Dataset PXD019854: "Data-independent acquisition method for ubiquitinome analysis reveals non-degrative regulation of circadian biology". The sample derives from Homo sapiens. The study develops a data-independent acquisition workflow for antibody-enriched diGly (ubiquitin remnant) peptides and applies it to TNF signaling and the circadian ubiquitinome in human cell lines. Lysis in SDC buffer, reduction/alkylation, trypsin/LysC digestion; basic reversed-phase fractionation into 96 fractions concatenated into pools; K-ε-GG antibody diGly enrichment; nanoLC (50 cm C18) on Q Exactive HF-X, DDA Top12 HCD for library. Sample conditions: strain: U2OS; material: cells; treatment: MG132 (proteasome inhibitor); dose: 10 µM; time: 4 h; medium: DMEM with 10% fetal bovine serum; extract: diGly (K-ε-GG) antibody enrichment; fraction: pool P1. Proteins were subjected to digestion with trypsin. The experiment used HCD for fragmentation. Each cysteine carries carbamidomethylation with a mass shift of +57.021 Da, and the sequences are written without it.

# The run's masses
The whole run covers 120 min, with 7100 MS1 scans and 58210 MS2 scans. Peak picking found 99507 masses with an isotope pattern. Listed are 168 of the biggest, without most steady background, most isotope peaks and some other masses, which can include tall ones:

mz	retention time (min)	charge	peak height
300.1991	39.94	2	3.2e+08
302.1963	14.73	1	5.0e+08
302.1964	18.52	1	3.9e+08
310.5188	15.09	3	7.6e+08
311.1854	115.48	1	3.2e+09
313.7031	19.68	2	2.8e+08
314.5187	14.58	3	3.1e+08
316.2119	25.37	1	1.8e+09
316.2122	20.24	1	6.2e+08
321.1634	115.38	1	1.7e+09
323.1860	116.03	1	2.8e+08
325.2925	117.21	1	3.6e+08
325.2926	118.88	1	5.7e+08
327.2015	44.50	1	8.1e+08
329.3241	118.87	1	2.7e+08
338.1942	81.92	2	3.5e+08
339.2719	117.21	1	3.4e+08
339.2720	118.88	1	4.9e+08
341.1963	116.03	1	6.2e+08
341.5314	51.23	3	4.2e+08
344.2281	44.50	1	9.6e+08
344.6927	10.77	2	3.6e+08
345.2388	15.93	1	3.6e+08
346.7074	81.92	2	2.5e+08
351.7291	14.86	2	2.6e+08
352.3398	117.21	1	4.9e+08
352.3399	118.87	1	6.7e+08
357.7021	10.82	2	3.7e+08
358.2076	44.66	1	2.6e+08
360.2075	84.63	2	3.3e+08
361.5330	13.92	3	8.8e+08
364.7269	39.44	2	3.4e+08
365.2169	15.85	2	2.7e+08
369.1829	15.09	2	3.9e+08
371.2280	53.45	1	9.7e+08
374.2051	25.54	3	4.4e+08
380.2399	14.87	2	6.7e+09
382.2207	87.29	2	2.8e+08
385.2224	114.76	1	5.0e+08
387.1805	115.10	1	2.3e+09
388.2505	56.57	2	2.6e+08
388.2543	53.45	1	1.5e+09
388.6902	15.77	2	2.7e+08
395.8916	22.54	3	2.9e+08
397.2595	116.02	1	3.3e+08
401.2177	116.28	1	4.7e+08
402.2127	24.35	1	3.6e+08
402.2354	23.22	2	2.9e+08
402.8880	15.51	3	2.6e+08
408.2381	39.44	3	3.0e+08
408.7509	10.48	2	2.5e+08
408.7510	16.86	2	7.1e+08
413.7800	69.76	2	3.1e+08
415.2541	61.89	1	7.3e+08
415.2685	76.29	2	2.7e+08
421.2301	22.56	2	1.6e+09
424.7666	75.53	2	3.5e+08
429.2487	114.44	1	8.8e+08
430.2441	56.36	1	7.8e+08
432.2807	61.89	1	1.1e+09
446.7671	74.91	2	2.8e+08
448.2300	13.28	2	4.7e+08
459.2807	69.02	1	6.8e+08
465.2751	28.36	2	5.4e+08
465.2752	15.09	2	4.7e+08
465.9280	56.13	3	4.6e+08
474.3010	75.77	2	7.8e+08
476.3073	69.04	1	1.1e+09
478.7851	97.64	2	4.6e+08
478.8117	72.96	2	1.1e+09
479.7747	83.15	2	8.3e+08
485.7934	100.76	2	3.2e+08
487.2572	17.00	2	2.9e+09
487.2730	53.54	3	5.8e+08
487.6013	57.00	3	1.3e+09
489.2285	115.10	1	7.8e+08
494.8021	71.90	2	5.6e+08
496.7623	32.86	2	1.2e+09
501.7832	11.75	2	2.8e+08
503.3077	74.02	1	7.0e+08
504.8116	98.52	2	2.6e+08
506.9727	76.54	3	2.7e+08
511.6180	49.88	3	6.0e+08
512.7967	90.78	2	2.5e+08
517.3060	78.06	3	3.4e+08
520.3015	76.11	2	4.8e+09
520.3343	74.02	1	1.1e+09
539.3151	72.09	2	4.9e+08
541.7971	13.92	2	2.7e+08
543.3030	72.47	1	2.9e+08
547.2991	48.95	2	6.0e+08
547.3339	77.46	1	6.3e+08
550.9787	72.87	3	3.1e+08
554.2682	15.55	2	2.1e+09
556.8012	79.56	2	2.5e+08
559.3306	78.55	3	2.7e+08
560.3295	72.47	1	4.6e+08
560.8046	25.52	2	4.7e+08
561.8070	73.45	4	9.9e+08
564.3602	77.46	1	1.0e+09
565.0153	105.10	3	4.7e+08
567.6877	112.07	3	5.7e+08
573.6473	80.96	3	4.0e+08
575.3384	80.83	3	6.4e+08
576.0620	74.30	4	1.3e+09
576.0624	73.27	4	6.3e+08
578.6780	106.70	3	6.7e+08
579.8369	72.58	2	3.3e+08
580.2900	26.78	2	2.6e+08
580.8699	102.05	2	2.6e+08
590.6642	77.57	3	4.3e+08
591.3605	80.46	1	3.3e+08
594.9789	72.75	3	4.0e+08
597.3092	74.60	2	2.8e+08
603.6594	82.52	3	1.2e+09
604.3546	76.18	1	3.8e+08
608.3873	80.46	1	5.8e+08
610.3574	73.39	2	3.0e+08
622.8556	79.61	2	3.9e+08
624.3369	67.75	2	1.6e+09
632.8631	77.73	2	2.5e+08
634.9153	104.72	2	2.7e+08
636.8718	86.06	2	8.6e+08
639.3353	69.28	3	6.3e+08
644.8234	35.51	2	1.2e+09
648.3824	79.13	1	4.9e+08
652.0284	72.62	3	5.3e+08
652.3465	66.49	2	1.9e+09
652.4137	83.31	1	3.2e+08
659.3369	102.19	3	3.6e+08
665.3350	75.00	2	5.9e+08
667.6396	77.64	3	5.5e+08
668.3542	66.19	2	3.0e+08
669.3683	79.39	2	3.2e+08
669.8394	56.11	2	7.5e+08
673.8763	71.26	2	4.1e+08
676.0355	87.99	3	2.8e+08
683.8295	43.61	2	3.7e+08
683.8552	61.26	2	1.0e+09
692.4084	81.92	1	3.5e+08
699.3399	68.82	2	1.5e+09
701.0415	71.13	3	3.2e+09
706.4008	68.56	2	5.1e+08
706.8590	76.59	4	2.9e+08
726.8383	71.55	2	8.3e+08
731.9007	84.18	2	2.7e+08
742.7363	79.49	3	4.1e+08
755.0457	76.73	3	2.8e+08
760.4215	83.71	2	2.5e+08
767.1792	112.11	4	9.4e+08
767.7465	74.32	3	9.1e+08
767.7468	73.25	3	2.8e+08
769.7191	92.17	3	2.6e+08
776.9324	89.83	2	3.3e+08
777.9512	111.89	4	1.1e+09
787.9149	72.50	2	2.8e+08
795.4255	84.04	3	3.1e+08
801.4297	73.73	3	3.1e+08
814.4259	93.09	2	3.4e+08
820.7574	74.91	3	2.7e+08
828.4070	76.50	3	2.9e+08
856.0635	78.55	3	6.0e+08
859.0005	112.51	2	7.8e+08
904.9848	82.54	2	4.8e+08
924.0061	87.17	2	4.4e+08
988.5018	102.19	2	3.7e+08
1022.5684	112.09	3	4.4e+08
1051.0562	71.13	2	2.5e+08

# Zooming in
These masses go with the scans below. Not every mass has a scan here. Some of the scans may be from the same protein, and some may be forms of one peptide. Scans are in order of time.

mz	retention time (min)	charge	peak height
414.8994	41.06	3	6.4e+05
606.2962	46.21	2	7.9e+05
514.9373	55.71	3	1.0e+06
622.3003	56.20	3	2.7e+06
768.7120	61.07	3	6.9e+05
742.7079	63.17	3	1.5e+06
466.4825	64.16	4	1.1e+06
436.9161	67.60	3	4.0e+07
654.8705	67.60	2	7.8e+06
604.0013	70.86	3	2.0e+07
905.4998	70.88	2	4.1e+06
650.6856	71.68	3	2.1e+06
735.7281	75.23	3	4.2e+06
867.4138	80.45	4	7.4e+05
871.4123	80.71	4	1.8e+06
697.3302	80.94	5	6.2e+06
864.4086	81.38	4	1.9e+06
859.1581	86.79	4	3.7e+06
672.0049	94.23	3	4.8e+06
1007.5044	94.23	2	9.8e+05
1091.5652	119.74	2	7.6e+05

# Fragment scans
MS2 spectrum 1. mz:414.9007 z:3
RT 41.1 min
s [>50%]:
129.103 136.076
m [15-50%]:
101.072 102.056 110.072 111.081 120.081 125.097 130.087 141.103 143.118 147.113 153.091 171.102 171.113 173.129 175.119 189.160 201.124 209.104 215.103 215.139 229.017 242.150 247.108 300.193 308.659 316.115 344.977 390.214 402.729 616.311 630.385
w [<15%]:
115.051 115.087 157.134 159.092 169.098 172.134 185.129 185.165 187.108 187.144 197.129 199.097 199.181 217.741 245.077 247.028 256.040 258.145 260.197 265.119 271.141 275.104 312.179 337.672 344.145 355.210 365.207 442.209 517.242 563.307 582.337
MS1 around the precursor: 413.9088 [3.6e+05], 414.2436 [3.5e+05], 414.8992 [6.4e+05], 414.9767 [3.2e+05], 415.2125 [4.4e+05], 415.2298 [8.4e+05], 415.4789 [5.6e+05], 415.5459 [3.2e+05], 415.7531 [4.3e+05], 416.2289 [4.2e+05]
Fragment annotation: {"y1": 147.11, "y3": 390.21, "y5": 616.31, "y5(2+)": 308.66, "b2": 215.14, "y1-H2O": 129.10, "y1-NH3": 130.09, "b2-H2O": 197.13, "a2": 187.14, "imm. E": 102.06, "imm. W": 159.09}
Sequences that fit:
- LTK[GG]VAPEGWK (90%)
Protein: Tyrosine-protein phosphatase non-receptor type 13 (PTPN13, Q12923)

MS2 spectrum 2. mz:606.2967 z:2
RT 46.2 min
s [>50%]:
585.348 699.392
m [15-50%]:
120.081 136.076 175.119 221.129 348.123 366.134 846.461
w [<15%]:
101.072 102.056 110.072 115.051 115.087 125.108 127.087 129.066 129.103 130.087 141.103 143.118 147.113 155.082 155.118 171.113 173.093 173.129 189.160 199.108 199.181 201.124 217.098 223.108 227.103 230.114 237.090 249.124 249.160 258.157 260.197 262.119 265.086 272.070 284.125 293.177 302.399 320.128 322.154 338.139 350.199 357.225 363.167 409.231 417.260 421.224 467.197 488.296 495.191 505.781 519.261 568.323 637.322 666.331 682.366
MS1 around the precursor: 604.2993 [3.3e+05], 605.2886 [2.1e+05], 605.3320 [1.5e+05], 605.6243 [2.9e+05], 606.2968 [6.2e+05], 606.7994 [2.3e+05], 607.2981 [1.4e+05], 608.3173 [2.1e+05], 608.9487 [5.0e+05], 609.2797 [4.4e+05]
Fragment annotation: no ion series assigned
Sequences that fit: no confident match

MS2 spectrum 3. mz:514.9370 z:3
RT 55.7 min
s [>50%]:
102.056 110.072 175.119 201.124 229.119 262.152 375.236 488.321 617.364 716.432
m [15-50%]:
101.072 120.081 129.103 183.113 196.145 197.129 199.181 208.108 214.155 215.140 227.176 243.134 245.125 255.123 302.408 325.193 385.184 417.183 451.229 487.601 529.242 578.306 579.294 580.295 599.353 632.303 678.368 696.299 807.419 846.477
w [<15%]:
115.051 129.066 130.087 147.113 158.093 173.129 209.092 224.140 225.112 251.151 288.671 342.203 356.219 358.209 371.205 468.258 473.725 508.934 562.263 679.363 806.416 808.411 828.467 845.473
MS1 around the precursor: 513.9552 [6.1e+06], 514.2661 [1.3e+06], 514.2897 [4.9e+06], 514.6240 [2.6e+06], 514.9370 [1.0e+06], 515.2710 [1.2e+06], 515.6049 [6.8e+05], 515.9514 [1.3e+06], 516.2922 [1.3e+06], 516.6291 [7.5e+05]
Fragment annotation: {"y1": 175.12, "y6": 696.30, "y7(2+)": 417.18, "y8(2+)": 473.73, "y1-NH3": 158.09, "y6-CH4SO": 632.30, "y7-CH4SO(2+)": 385.18, "y9-H2O(2+)": 529.24, "b2-H2O": 224.14, "a1": 101.07, "a2": 214.16, "prec-H2O(3+)": 508.93, "imm. E": 102.06, "imm. H": 110.07}
Sequences that fit:
- QILIELHGM[Oxidation]TSER (90%)
Protein: Integrator complex subunit 8 (INTS8, Q75QN2)

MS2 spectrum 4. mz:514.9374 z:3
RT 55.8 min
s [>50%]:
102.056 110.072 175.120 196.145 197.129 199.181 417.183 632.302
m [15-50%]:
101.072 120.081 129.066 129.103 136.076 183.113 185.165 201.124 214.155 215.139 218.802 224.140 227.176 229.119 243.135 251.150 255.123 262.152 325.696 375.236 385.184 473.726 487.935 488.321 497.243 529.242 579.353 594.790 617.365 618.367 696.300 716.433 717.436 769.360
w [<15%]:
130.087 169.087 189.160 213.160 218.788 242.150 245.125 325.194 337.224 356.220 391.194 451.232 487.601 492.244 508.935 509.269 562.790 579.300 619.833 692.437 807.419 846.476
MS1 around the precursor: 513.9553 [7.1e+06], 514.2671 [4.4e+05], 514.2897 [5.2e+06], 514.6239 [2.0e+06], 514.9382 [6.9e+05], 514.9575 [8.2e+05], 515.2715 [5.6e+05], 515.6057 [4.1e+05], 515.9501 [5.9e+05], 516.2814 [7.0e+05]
The same precursor as scan 3 and at about the same time. Recurring here: that scan's y1, y6, y7(2+) and y8(2+).
Fragment annotation: {"y1": 175.12, "y3": 391.19, "y4": 492.24, "y6": 696.30, "y7(2+)": 417.18, "y8(2+)": 473.73, "y10(2+)": 594.79, "b2": 242.15, "y6-CH4SO": 632.30, "y7-CH4SO": 769.36, "y7-CH4SO(2+)": 385.18, "y9-H2O(2+)": 529.24, "y10-CH4SO(2+)": 562.79, "b2-H2O": 224.14, "b3-H2O": 337.22, "b5-H2O": 579.35, "b6-H2O": 692.44, "a1": 101.07, "a2": 214.16, "prec-H2O(3+)": 508.94, "internal LIE": 356.22, "imm. E": 102.06, "imm. H": 110.07, "prec-H2O(3+) 13C": 509.27}
Sequences that fit:
- QILIELHGM[Oxidation]TSER (98%)
Protein: Integrator complex subunit 8 (INTS8, Q75QN2)

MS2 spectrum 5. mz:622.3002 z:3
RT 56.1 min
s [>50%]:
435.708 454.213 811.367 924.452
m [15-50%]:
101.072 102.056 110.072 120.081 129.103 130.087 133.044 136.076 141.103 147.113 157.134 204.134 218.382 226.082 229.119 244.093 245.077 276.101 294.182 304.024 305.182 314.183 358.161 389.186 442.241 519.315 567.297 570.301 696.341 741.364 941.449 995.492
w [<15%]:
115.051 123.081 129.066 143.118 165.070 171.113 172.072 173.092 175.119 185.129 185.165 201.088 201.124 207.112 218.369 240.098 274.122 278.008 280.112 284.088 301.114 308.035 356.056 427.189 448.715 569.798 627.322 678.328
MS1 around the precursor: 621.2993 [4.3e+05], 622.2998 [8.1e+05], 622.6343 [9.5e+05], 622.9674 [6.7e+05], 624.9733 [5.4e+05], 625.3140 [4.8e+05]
Fragment annotation: {"y1": 147.11, "y2": 294.18, "y3": 454.21, "y4": 567.30, "y5": 696.34, "y6": 811.37, "y7": 924.45, "y8": 995.49, "b2": 314.18, "b3": 442.24, "b4": 570.30, "b5": 627.32, "b6": 741.36, "b7(2+)": 435.71, "b8": 941.45, "y1-H2O": 129.10, "y1-NH3": 130.09, "y5-H2O": 678.33, "internal AL-CO": 157.13, "internal GN": 172.07, "internal EA-CO": 173.09, "internal AL": 185.13, "internal EA": 201.09, "internal LD-CO": 201.12, "internal NE-H2O": 226.08, "internal LD": 229.12, "internal NE": 244.09, "internal DE": 245.08, "internal IC": 274.12, "internal GNE": 301.11, "internal LDE": 358.16, "imm. Q": 101.07, "imm. E": 102.06, "imm. F": 120.08, "imm. C(cam)": 133.04}
Sequences that fit:
- K[GG]AQQGNEALDEICFK (99%)
Protein: Integrator complex subunit 8 (INTS8, Q75QN2)

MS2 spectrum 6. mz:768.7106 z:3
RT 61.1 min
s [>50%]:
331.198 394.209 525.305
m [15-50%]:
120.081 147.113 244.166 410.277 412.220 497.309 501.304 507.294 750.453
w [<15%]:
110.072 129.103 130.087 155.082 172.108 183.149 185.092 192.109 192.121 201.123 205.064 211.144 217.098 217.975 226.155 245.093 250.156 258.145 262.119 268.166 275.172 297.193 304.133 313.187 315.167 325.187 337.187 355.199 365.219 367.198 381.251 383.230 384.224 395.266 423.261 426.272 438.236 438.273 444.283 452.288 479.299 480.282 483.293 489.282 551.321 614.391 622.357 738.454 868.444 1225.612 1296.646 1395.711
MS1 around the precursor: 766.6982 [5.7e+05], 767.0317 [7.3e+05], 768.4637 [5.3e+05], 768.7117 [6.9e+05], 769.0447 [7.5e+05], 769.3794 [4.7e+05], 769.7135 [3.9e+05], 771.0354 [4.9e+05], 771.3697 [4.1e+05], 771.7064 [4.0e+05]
Fragment annotation: {"y1": 147.11, "y2": 275.17, "y3": 438.24, "y4": 551.32, "y7": 868.44, "y9": 1225.61, "y10": 1296.65, "y11": 1395.71, "b2": 262.12, "y1-H2O": 129.10, "y1-NH3": 130.09, "y2-NH3": 258.15, "b2-NH3": 245.09, "imm. F": 120.08}
Sequences that fit:
- FNSGTGM[Oxidation]VVVADK[GG]TSELYQK (90%)
Protein: Isoform 2 of Putative phospholipase B-like 2 (PLBD2, Q8NHP8-2)

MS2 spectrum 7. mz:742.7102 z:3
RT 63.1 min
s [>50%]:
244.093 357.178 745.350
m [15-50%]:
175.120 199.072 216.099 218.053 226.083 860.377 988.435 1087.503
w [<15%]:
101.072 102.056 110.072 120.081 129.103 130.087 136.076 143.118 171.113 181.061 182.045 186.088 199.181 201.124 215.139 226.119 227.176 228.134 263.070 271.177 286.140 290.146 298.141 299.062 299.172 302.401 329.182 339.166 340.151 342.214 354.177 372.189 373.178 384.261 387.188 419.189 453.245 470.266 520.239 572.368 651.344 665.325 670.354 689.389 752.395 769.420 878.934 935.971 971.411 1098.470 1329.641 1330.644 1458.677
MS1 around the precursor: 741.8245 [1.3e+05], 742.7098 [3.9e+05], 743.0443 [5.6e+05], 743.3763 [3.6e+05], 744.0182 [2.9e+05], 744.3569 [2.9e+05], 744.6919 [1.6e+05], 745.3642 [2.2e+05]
Fragment annotation: {"y1": 175.12, "y2": 290.15, "y3": 419.19, "y4": 520.24, "y6": 745.35, "y6(2+)": 373.18, "y7": 860.38, "y8": 988.44, "y9": 1087.50, "y10": 1329.64, "y10(2+)": 665.33, "y11": 1458.68, "y15(2+)": 878.93, "b2": 244.09, "b3": 357.18, "b4": 470.27, "y8-NH3": 971.41, "b2-H2O": 226.08, "b3-H2O": 339.17, "b3-NH3": 340.15, "a2": 216.10, "a3": 329.18, "internal LG-CO": 143.12, "internal LG": 171.11, "internal GAG": 186.09, "internal LL-CO": 199.18, "internal PQ": 226.12, "internal LL": 227.18, "internal VQ": 228.13, "internal LGAG": 299.17, "internal K[GG]V": 342.21, "internal EK[GG]-H2O": 354.18, "internal EK[GG]": 372.19, "imm. Q": 101.07, "imm. E": 102.06, "y10 13C": 1330.64}
Sequences that fit:
- NELLGAGIEK[GG]VQDPQTEDR (90%)
Protein: Fizzy-related protein homolog (FZR1, Q9UM11)

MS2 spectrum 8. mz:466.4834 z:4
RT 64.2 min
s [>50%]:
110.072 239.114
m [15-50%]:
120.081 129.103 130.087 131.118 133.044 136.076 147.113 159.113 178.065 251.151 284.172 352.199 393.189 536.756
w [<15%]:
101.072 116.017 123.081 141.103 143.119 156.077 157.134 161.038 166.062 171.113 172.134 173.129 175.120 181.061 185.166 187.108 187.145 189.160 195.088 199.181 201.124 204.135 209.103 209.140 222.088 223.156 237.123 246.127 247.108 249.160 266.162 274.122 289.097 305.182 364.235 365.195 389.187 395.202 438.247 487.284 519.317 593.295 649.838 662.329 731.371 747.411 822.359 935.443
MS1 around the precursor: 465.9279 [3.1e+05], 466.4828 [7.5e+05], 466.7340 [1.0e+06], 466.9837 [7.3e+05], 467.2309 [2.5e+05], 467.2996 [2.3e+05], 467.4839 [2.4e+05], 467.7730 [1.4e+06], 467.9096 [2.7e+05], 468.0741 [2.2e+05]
Fragment annotation: {"y1": 147.11, "y2": 284.17, "y5": 662.33, "y6": 822.36, "y7": 935.44, "y8(2+)": 536.76, "y9(2+)": 593.30, "y10(2+)": 649.84, "y11(2+)": 731.37, "b2": 274.12, "y1-H2O": 129.10, "y1-NH3": 130.09, "y2-H2O": 266.16, "y3-NH3": 395.20, "a2": 246.13, "internal LLH": 364.24, "imm. Q": 101.07, "imm. H": 110.07, "imm. C(cam)": 133.04, "imm. Y": 136.08}
Sequences that fit:
- ICQYLLHLCSYQHK (99%)
Protein: Tyrosine-protein phosphatase non-receptor type 13 (PTPN13, Q12923)

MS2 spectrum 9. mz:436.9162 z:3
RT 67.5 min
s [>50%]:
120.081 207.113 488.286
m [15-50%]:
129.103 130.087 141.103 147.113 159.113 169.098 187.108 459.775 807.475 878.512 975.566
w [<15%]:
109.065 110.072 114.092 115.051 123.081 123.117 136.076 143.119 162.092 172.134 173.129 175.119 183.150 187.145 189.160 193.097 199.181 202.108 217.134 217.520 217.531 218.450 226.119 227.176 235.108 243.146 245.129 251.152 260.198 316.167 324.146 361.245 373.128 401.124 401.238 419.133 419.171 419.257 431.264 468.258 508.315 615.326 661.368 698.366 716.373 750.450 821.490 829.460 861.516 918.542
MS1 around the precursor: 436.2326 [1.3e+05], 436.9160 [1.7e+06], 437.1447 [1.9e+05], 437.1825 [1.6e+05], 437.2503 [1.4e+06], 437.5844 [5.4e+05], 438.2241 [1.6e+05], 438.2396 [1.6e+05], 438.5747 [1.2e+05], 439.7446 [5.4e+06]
Fragment annotation: {"y1": 147.11, "y2": 260.20, "y3": 361.25, "y4": 508.32, "y5": 750.45, "y6": 807.48, "y7": 878.51, "y8": 975.57, "y8(2+)": 488.29, "b2": 187.11, "y1-H2O": 129.10, "y1-NH3": 130.09, "b2-H2O": 169.10, "b3-H2O": 316.17, "a2": 159.11, "internal SF-CO": 207.11, "internal FP-CO": 217.13, "internal PAG": 226.12, "internal SF": 235.11, "internal FP": 245.13, "internal PAGK[GG]": 468.26, "internal PAGK[GG]F": 615.33, "internal PAGK[GG]FT": 716.37, "imm. F": 120.08}
Sequences that fit:
- VSFPAGK[GG]FTIK (99%)
Protein: Isoform 2 of Putative phospholipase B-like 2 (PLBD2, Q8NHP8-2) (or a close relative)

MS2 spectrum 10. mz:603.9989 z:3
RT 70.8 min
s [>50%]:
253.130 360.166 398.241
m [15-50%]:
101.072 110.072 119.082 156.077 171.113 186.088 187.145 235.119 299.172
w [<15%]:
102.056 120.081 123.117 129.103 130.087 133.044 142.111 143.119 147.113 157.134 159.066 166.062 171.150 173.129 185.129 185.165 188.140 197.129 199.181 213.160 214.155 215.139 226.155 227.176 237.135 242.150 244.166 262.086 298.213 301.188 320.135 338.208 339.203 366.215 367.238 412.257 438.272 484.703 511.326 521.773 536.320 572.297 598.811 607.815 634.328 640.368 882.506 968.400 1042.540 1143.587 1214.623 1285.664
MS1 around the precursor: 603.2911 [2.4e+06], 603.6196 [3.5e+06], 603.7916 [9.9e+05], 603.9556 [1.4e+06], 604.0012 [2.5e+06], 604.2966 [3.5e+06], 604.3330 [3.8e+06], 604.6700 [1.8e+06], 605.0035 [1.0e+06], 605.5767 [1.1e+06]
Fragment annotation: {"y1": 147.11, "y2": 244.17, "y3": 301.19, "y4": 398.24, "y5": 511.33, "y6": 640.37, "y7": 882.51, "y8": 1042.54, "y8(2+)": 521.77, "y9": 1143.59, "y9(2+)": 572.30, "y10": 1214.62, "y10(2+)": 607.82, "y11": 1285.66, "b2": 171.11, "b3": 299.17, "b4": 412.26, "y1-H2O": 129.10, "y1-NH3": 130.09, "y2-H2O": 226.16, "y10-H2O(2+)": 598.81, "y11-H2O(2+)": 634.33, "a2": 143.12, "internal LLA": 298.21, "imm. Q": 101.07, "imm. E": 102.06, "imm. C(cam)": 133.04}
Sequences that fit:
- LGQLLAATCK[GG]ELPGPK (90%)
Protein: Integrator complex subunit 8 (INTS8, Q75QN2)

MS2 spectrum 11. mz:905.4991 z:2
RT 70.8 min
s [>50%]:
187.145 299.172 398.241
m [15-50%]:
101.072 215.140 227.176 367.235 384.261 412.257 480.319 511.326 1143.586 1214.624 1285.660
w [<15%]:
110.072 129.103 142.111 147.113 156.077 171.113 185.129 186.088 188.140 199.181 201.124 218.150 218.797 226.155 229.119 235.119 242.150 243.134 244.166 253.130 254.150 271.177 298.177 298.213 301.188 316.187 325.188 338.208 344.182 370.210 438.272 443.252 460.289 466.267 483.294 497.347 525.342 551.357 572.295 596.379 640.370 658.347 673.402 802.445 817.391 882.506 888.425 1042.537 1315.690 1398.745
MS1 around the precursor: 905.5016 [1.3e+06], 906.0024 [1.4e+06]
The same neutral mass as scan 10, at another charge and at about the same time. Recurring here: scan 10's y5, y6, y7, y8, y9, y9(2+), y10 and y11.
Fragment annotation: {"y1": 147.11, "y2": 244.17, "y3": 301.19, "y4": 398.24, "y5": 511.33, "y6": 640.37, "y7": 882.51, "y8": 1042.54, "y9": 1143.59, "y9(2+)": 572.30, "y10": 1214.62, "y11": 1285.66, "y12": 1398.75, "b2": 171.11, "b3": 299.17, "b4": 412.26, "b5": 525.34, "b6": 596.38, "y1-H2O": 129.10, "y2-H2O": 226.16, "a3": 271.18, "a4": 384.26, "a5": 497.35, "internal LA": 185.13, "internal GQ": 186.09, "internal LL-CO": 199.18, "internal EL-CO": 215.14, "internal LL": 227.18, "internal QL": 242.15, "internal EL": 243.13, "internal LLA": 298.21, "imm. Q": 101.07}
Sequences that fit:
- LGQLLAATCK[GG]ELPGPK (99%)
Protein: Integrator complex subunit 8 (INTS8, Q75QN2)

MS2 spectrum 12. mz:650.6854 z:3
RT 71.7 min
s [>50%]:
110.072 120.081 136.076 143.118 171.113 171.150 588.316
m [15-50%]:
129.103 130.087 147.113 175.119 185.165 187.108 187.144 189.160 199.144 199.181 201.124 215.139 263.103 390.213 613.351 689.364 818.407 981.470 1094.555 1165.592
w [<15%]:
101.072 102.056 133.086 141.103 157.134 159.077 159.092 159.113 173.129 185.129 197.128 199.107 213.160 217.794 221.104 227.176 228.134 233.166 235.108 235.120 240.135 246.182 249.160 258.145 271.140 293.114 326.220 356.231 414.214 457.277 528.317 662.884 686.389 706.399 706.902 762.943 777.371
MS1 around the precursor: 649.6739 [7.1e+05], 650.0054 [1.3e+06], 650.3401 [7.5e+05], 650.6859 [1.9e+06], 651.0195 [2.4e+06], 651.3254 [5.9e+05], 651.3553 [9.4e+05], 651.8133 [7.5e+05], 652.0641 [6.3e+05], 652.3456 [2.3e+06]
Fragment annotation: {"y1": 147.11, "y3": 390.21, "y5": 588.32, "y6": 689.36, "y7": 818.41, "y8": 981.47, "y9": 1094.56, "y10": 1165.59, "b2": 171.11, "b3": 258.15, "y1-H2O": 129.10, "y1-NH3": 130.09, "b3-H2O": 240.14, "a2": 143.12, "internal TK[GG]I": 457.28, "internal ATK[GG]I": 528.32, "imm. E": 102.06, "imm. Y": 136.08, "imm. W": 159.09}
Sequences that fit:
- VASATK[GG]IALYETPTGWK (99%)
Protein: Phosphoglucomutase-1 (PGM1, P36871)

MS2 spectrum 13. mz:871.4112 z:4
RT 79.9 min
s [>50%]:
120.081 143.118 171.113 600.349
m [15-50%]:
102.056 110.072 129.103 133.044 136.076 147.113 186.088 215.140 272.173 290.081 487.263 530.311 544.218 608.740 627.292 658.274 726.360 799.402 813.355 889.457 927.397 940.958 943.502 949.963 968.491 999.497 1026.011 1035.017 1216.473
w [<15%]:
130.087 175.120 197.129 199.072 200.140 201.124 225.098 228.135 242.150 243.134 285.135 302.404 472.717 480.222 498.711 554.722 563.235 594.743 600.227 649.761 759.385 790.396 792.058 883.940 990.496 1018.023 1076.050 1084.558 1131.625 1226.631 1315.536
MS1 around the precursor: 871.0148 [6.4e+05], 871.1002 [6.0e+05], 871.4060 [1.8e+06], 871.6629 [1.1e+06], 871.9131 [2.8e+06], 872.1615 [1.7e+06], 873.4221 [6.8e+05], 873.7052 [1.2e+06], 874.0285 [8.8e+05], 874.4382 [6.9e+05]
Fragment annotation: {"y1": 175.12, "y2": 272.17, "y4": 487.26, "y5": 600.35, "y7": 889.46, "y10": 1226.63, "y13(2+)": 799.40, "y16(2+)": 949.96, "y17(2+)": 999.50, "y18(2+)": 1035.02, "y19(2+)": 1084.56, "b2": 186.09, "b7": 813.36, "b8": 927.40, "b9(2+)": 544.22, "b10": 1216.47, "b10(2+)": 608.74, "b11": 1315.54, "b11(2+)": 658.27, "y13-H2O(2+)": 790.40, "y16-H2O(2+)": 940.96, "y17-H2O(2+)": 990.50, "y18-H2O(2+)": 1026.01, "b10-NH3(2+)": 600.23, "b11-NH3(2+)": 649.76, "internal VA-CO": 143.12, "internal VA": 171.11, "internal IN-CO": 200.14, "internal SH": 225.10, "internal IN": 228.14, "internal FH": 285.14, "internal CE": 290.08, "imm. E": 102.06, "imm. H": 110.07, "imm. F": 120.08, "imm. C(cam)": 133.04}
Sequences that fit:
- ANEFHDVNCEVVAVSVDSHFSHLAW[Dioxidation]INTPR (85%)
Protein: Thioredoxin-dependent peroxide reductase, mitochondrial (PRDX3, P30048)

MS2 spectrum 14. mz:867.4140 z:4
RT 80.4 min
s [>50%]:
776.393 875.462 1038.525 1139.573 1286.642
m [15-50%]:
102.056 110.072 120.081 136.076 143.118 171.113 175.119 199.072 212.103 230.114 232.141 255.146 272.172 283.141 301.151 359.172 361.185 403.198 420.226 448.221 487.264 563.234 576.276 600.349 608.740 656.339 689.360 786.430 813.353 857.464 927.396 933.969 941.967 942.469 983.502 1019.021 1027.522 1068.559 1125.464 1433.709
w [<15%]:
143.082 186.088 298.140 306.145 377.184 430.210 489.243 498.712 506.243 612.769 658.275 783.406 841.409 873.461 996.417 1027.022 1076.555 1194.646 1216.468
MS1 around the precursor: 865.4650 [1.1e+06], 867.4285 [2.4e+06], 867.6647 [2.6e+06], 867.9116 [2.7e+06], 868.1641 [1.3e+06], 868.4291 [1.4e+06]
Fragment annotation: no ion series assigned
Sequences that fit: unknown

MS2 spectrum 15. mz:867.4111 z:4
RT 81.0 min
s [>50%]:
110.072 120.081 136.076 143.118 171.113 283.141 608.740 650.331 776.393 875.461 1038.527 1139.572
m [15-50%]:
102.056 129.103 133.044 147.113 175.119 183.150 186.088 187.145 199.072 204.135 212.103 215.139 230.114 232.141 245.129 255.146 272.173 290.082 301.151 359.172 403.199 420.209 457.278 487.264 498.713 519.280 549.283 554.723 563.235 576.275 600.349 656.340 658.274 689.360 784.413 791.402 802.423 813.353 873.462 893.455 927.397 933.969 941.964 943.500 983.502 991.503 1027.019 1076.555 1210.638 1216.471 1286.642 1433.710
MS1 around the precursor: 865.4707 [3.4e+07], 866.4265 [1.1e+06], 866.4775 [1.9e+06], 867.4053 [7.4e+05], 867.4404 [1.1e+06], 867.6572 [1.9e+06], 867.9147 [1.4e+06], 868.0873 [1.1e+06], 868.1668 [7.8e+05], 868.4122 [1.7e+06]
Compared with scan 13, the neutral mass is about 16.00 Da lighter. Recurring here: scan 13's b8, b10, b10(2+), b11(2+), y1, y2, y4 and y5. Moved by the same mass, divided by the ion's charge: scan 13's y7 to 873.46, y10 to 1210.64, y13(2+) to 791.40, y16(2+) to 941.96, y17(2+) to 991.50.
Fragment annotation: {"y1": 175.12, "y2": 272.17, "y4": 487.26, "y5": 600.35, "y6": 802.42, "y7": 873.46, "y10": 1210.64, "y13(2+)": 791.40, "y16(2+)": 941.96, "y17(2+)": 991.50, "y18(2+)": 1027.02, "y19(2+)": 1076.56, "b2": 186.09, "b7": 813.35, "b8": 927.40, "b10": 1216.47, "b10(2+)": 608.74, "b11(2+)": 658.27, "y2-NH3": 255.15, "y6-H2O": 784.41, "imm. E": 102.06, "imm. H": 110.07, "imm. F": 120.08, "imm. C(cam)": 133.04}
Sequences that fit:
- ANEFHDVNCEVVAVSVDSHFSHLAW[Oxidation]INTPR (90%)
Protein: Thioredoxin-dependent peroxide reductase, mitochondrial (PRDX3, P30048)

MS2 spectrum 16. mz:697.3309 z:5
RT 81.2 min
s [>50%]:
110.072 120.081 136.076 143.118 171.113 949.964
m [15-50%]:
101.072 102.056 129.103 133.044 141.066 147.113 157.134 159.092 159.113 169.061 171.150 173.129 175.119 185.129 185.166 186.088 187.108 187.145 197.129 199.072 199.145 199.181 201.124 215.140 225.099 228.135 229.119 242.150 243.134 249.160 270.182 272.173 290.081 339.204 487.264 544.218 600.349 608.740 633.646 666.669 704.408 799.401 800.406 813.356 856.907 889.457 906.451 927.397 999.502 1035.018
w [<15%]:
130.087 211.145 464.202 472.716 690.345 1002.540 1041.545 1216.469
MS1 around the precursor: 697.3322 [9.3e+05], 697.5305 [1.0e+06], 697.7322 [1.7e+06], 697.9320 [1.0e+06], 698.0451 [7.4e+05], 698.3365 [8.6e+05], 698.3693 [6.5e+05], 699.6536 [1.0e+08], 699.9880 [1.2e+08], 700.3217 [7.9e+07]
Same neutral mass as scan 13, at another charge. Recurring here: scan 13's y2, y4, y5, y7, y13(2+), y16(2+), y17(2+) and y18(2+).
Fragment annotation: {"y1": 175.12, "y2": 272.17, "y4": 487.26, "y5": 600.35, "y7": 889.46, "y8": 1002.54, "y13(2+)": 799.40, "y14(2+)": 856.91, "y15(2+)": 906.45, "y16(2+)": 949.96, "y16(3+)": 633.65, "y17(2+)": 999.50, "y17(3+)": 666.67, "y18(2+)": 1035.02, "y18(3+)": 690.35, "b2": 186.09, "b7": 813.36, "b8": 927.40, "b8(2+)": 464.20, "b9(2+)": 544.22, "b10": 1216.47, "b10(2+)": 608.74, "y6-H2O": 800.41, "b2-NH3": 169.06, "internal VA-CO": 143.12, "internal LA-CO": 157.13, "internal VS-CO": 159.11, "internal VA": 171.11, "internal VV-CO": 171.15, "internal LA": 185.13, "internal VS": 187.11, "internal VV": 199.15, "internal EV-CO": 201.12, "internal SH": 225.10, "internal IN": 228.14, "internal EV": 229.12, "internal VVA": 270.18, "internal CE": 290.08, "imm. E": 102.06, "imm. H": 110.07, "imm. F": 120.08, "imm. C(cam)": 133.04, "imm. W": 159.09}
Sequences that fit:
- ANEFHDVNCEVVAVSVDSHFSHLAW[Dioxidation]INTPR (90%)
Protein: Thioredoxin-dependent peroxide reductase, mitochondrial (PRDX3, P30048)

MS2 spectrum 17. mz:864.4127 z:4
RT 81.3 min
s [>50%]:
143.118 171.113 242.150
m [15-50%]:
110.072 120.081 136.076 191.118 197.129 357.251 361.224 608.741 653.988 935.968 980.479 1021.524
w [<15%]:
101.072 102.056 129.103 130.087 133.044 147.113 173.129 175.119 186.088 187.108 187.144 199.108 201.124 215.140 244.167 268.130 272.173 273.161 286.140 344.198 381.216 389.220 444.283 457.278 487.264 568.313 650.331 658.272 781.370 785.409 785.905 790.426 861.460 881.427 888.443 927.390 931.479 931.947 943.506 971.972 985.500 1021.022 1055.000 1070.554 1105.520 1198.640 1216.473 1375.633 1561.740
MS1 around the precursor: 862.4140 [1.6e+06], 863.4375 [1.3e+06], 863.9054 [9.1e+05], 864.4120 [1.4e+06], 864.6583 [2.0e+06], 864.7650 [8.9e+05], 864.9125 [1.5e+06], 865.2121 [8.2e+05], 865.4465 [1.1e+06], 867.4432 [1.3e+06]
Compared with scan 15, the neutral mass is about 11.99 Da lighter. Shared peaks include scan 15's b2, b10, b10(2+), b11(2+), y1, y2 and y4. Shifted by that mass, divided by the ion's charge: that scan's y6 to 790.43, y7 to 861.46, y10 to 1198.64, y13(2+) to 785.41, y16(2+) to 935.97.
Fragment annotation: {"y1": 175.12, "y2": 272.17, "y4": 487.26, "y6": 790.43, "y7": 861.46, "y10": 1198.64, "y13(2+)": 785.41, "y16(2+)": 935.97, "y17(2+)": 985.50, "y18(2+)": 1021.02, "y19(2+)": 1070.55, "y23(3+)": 881.43, "b2": 186.09, "b10": 1216.47, "b10(2+)": 608.74, "b11(2+)": 658.27, "y27-H2O(2+)": 1561.74, "imm. E": 102.06, "imm. H": 110.07, "imm. F": 120.08, "imm. C(cam)": 133.04, "y13(2+) 13C": 785.91, "y18(2+) 13C": 1021.52}
Sequences that fit:
- ANEFHDVNCEVVAVSVDSHFSHLAW[Trp->Kynurenin]INTPR (85%)
Protein: Thioredoxin-dependent peroxide reductase, mitochondrial (PRDX3, P30048)

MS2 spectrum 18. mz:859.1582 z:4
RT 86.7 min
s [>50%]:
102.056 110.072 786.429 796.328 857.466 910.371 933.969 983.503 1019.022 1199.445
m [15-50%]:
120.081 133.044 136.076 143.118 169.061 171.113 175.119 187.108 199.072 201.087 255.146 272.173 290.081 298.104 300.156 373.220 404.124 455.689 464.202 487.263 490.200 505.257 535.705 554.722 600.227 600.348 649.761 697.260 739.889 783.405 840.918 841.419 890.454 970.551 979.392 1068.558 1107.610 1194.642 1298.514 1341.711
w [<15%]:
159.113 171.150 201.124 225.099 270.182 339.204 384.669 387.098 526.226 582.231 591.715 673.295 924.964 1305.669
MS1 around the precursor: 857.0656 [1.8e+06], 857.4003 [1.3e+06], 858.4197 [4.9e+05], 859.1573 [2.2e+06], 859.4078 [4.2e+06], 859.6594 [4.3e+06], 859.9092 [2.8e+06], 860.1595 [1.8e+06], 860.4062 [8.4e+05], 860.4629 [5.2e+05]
Relative to scan 17, the neutral mass is about 21.02 Da lighter. Shared peaks include that scan's y1, y2 and y4.
Fragment annotation: {"y1": 175.12, "y2": 272.17, "y3": 373.22, "y4": 487.26, "y5": 600.35, "y6": 786.43, "y7": 857.47, "y8": 970.55, "y9": 1107.61, "y10": 1194.64, "y11": 1341.71, "y12(2+)": 739.89, "y13(2+)": 783.41, "y14(2+)": 840.92, "y15(2+)": 890.45, "y16(2+)": 933.97, "y17(2+)": 983.50, "y18(2+)": 1019.02, "y19(2+)": 1068.56, "b2": 169.06, "b3": 298.10, "b5": 582.23, "b6": 697.26, "b7": 796.33, "b8": 910.37, "b8(2+)": 455.69, "b9(2+)": 535.71, "b10": 1199.45, "b10(2+)": 600.23, "b11": 1298.51, "b11(2+)": 649.76, "y2-NH3": 255.15, "y16-H2O(2+)": 924.96, "b10-NH3(2+)": 591.72, "internal VA-CO": 143.12, "internal VS-CO": 159.11, "internal VA": 171.11, "internal VS": 187.11, "internal SH": 225.10, "internal VVA": 270.18, "internal CE": 290.08, "internal NCE": 404.12, "imm. E": 102.06, "imm. H": 110.07, "imm. F": 120.08, "imm. C(cam)": 133.04, "y14(2+) 13C": 841.42}
Sequences that fit:
- AN[Ammonia-loss]EFHDVNCEVVAVSVDSHFSHLAWINTPR (70%)
Protein: Thioredoxin-dependent peroxide reductase, mitochondrial (PRDX3, P30048), if the peptide is right

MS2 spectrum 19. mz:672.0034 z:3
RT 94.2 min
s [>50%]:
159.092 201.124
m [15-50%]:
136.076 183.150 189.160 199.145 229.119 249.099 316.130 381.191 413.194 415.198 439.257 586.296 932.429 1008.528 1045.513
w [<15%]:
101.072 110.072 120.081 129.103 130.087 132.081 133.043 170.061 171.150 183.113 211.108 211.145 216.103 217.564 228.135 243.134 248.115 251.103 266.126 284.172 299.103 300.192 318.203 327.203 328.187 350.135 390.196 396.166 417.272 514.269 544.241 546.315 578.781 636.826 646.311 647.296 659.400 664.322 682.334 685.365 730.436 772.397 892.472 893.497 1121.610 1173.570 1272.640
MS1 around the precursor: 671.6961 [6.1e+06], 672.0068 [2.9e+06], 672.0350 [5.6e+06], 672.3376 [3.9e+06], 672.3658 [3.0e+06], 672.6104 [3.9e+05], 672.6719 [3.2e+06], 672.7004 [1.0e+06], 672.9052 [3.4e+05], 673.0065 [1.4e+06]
Fragment annotation: {"y2": 284.17, "y5": 586.30, "y6": 685.37, "y7": 772.40, "y8": 932.43, "y9": 1045.51, "y10": 1173.57, "y11": 1272.64, "y11(2+)": 636.83, "b2": 229.12, "b3": 415.20, "b4": 544.24, "y1-H2O": 129.10, "y1-NH3": 130.09, "y10-NH3(2+)": 578.78, "b2-H2O": 211.11, "a2": 201.12, "internal VVQ": 327.20, "internal EVV": 328.19, "internal WEVV": 514.27, "imm. Q": 101.07, "imm. H": 110.07, "imm. C(cam)": 133.04, "imm. W": 159.09}
Sequences that fit:
- DLWEVVVQICSVSSQHK (90%)
Protein: Integrator complex subunit 8 (INTS8, Q75QN2)

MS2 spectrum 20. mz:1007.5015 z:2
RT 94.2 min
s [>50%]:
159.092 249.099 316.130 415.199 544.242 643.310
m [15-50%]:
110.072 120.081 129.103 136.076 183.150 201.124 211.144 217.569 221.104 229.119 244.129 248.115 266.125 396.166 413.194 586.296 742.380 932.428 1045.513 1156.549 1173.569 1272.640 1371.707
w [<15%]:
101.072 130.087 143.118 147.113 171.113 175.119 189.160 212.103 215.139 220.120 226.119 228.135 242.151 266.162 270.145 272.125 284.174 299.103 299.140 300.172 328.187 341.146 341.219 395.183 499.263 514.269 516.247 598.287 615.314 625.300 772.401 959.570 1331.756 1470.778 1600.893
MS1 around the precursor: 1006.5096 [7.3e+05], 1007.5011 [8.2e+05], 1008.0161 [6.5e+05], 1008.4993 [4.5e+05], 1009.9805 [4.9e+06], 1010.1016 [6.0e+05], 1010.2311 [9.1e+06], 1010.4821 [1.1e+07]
The same neutral mass as scan 19, in a different charge state and at about the same time. Shared peaks include scan 19's b4, y2, y5, y7, y8, y9, y10 and y11.
Fragment annotation: {"y1": 147.11, "y2": 284.17, "y4": 499.26, "y5": 586.30, "y7": 772.40, "y8": 932.43, "y9": 1045.51, "y10": 1173.57, "y11": 1272.64, "y12": 1371.71, "y13": 1470.78, "b2": 229.12, "b3": 415.20, "b4": 544.24, "b5": 643.31, "b6": 742.38, "y1-H2O": 129.10, "y1-NH3": 130.09, "y2-H2O": 266.16, "y10-NH3": 1156.55, "b5-H2O": 625.30, "a2": 201.12, "a4": 516.25, "a5": 615.31, "internal VQ": 228.14, "internal QI": 242.15, "internal QH": 266.13, "internal LW": 300.17, "internal WE": 316.13, "internal EVV": 328.19, "internal VQI": 341.22, "internal WEVV": 514.27, "imm. Q": 101.07, "imm. H": 110.07, "imm. W": 159.09}
Sequences that fit:
- DLWEVVVQICSVSSQHK (90%)
Protein: Integrator complex subunit 8 (INTS8, Q75QN2)

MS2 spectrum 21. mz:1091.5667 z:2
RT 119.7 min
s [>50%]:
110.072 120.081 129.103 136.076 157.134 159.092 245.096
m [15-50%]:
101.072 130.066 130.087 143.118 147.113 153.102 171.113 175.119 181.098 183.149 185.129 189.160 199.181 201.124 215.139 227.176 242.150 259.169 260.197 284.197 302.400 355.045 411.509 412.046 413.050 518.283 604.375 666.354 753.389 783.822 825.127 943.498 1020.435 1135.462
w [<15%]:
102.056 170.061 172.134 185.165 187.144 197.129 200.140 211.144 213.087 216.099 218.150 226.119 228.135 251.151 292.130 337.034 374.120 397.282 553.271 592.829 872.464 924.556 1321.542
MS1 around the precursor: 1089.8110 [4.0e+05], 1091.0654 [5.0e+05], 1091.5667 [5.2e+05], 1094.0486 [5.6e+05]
Fragment annotation: no ion series assigned
Sequences that fit: none found

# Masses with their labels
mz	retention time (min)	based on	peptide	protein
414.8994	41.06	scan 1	LTK[GG]VAPEGWK	PTPN13
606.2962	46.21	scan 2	unassigned	-
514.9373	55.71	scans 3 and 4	QILIELHGM[Oxidation]TSER	INTS8
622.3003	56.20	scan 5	K[GG]AQQGNEALDEICFK	INTS8
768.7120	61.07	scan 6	FNSGTGM[Oxidation]VVVADK[GG]TSELYQK	PLBD2
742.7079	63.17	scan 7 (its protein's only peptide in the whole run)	NELLGAGIEK[GG]VQDPQTEDR	FZR1 (rests on one peptide)
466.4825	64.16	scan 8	ICQYLLHLCSYQHK	PTPN13
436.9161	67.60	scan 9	VSFPAGK[GG]FTIK	PLBD2 (or a close relative)
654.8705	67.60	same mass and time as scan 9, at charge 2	VSFPAGK[GG]FTIK	PLBD2 (or a close relative)
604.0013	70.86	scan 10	LGQLLAATCK[GG]ELPGPK	INTS8
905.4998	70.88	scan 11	LGQLLAATCK[GG]ELPGPK	INTS8
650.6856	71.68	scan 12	VASATK[GG]IALYETPTGWK	PGM1
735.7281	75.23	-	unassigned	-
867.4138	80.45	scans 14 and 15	ANEFHDVNCEVVAVSVDSHFSHLAW[Oxidation]INTPR	PRDX3
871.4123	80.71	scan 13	ANEFHDVNCEVVAVSVDSHFSHLAW[Dioxidation]INTPR	PRDX3
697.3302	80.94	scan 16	ANEFHDVNCEVVAVSVDSHFSHLAW[Dioxidation]INTPR	PRDX3
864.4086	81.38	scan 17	ANEFHDVNCEVVAVSVDSHFSHLAW[Trp->Kynurenin]INTPR	PRDX3
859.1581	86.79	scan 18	AN[Ammonia-loss]EFHDVNCEVVAVSVDSHFSHLAWINTPR (uncertain)	PRDX3, if the peptide is right
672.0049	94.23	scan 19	DLWEVVVQICSVSSQHK	INTS8
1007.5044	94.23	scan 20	DLWEVVVQICSVSSQHK	INTS8
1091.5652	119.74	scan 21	unassigned	-

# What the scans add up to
- Scans 1 and 8: 2 peptides of Tyrosine-protein phosphatase non-receptor type 13 (PTPN13, Q12923). These scans cover residues 632-641 and 853-866 of its 2485 residues.
- Scans 3, 4, 5, 10, 11, 19 and 20: 4 peptides of Integrator complex subunit 8 (INTS8, Q75QN2). These scans cover residues 369-383, 527-539, 693-708 and 716-732 of its 995 residues.
- Scans 6 and 9: 2 peptides of Isoform 2 of Putative phospholipase B-like 2 (PLBD2, Q8NHP8-2). These scans cover residues 200-210 and 369-388 of its 557 residues. 1 of the peptides could also come from a close relative.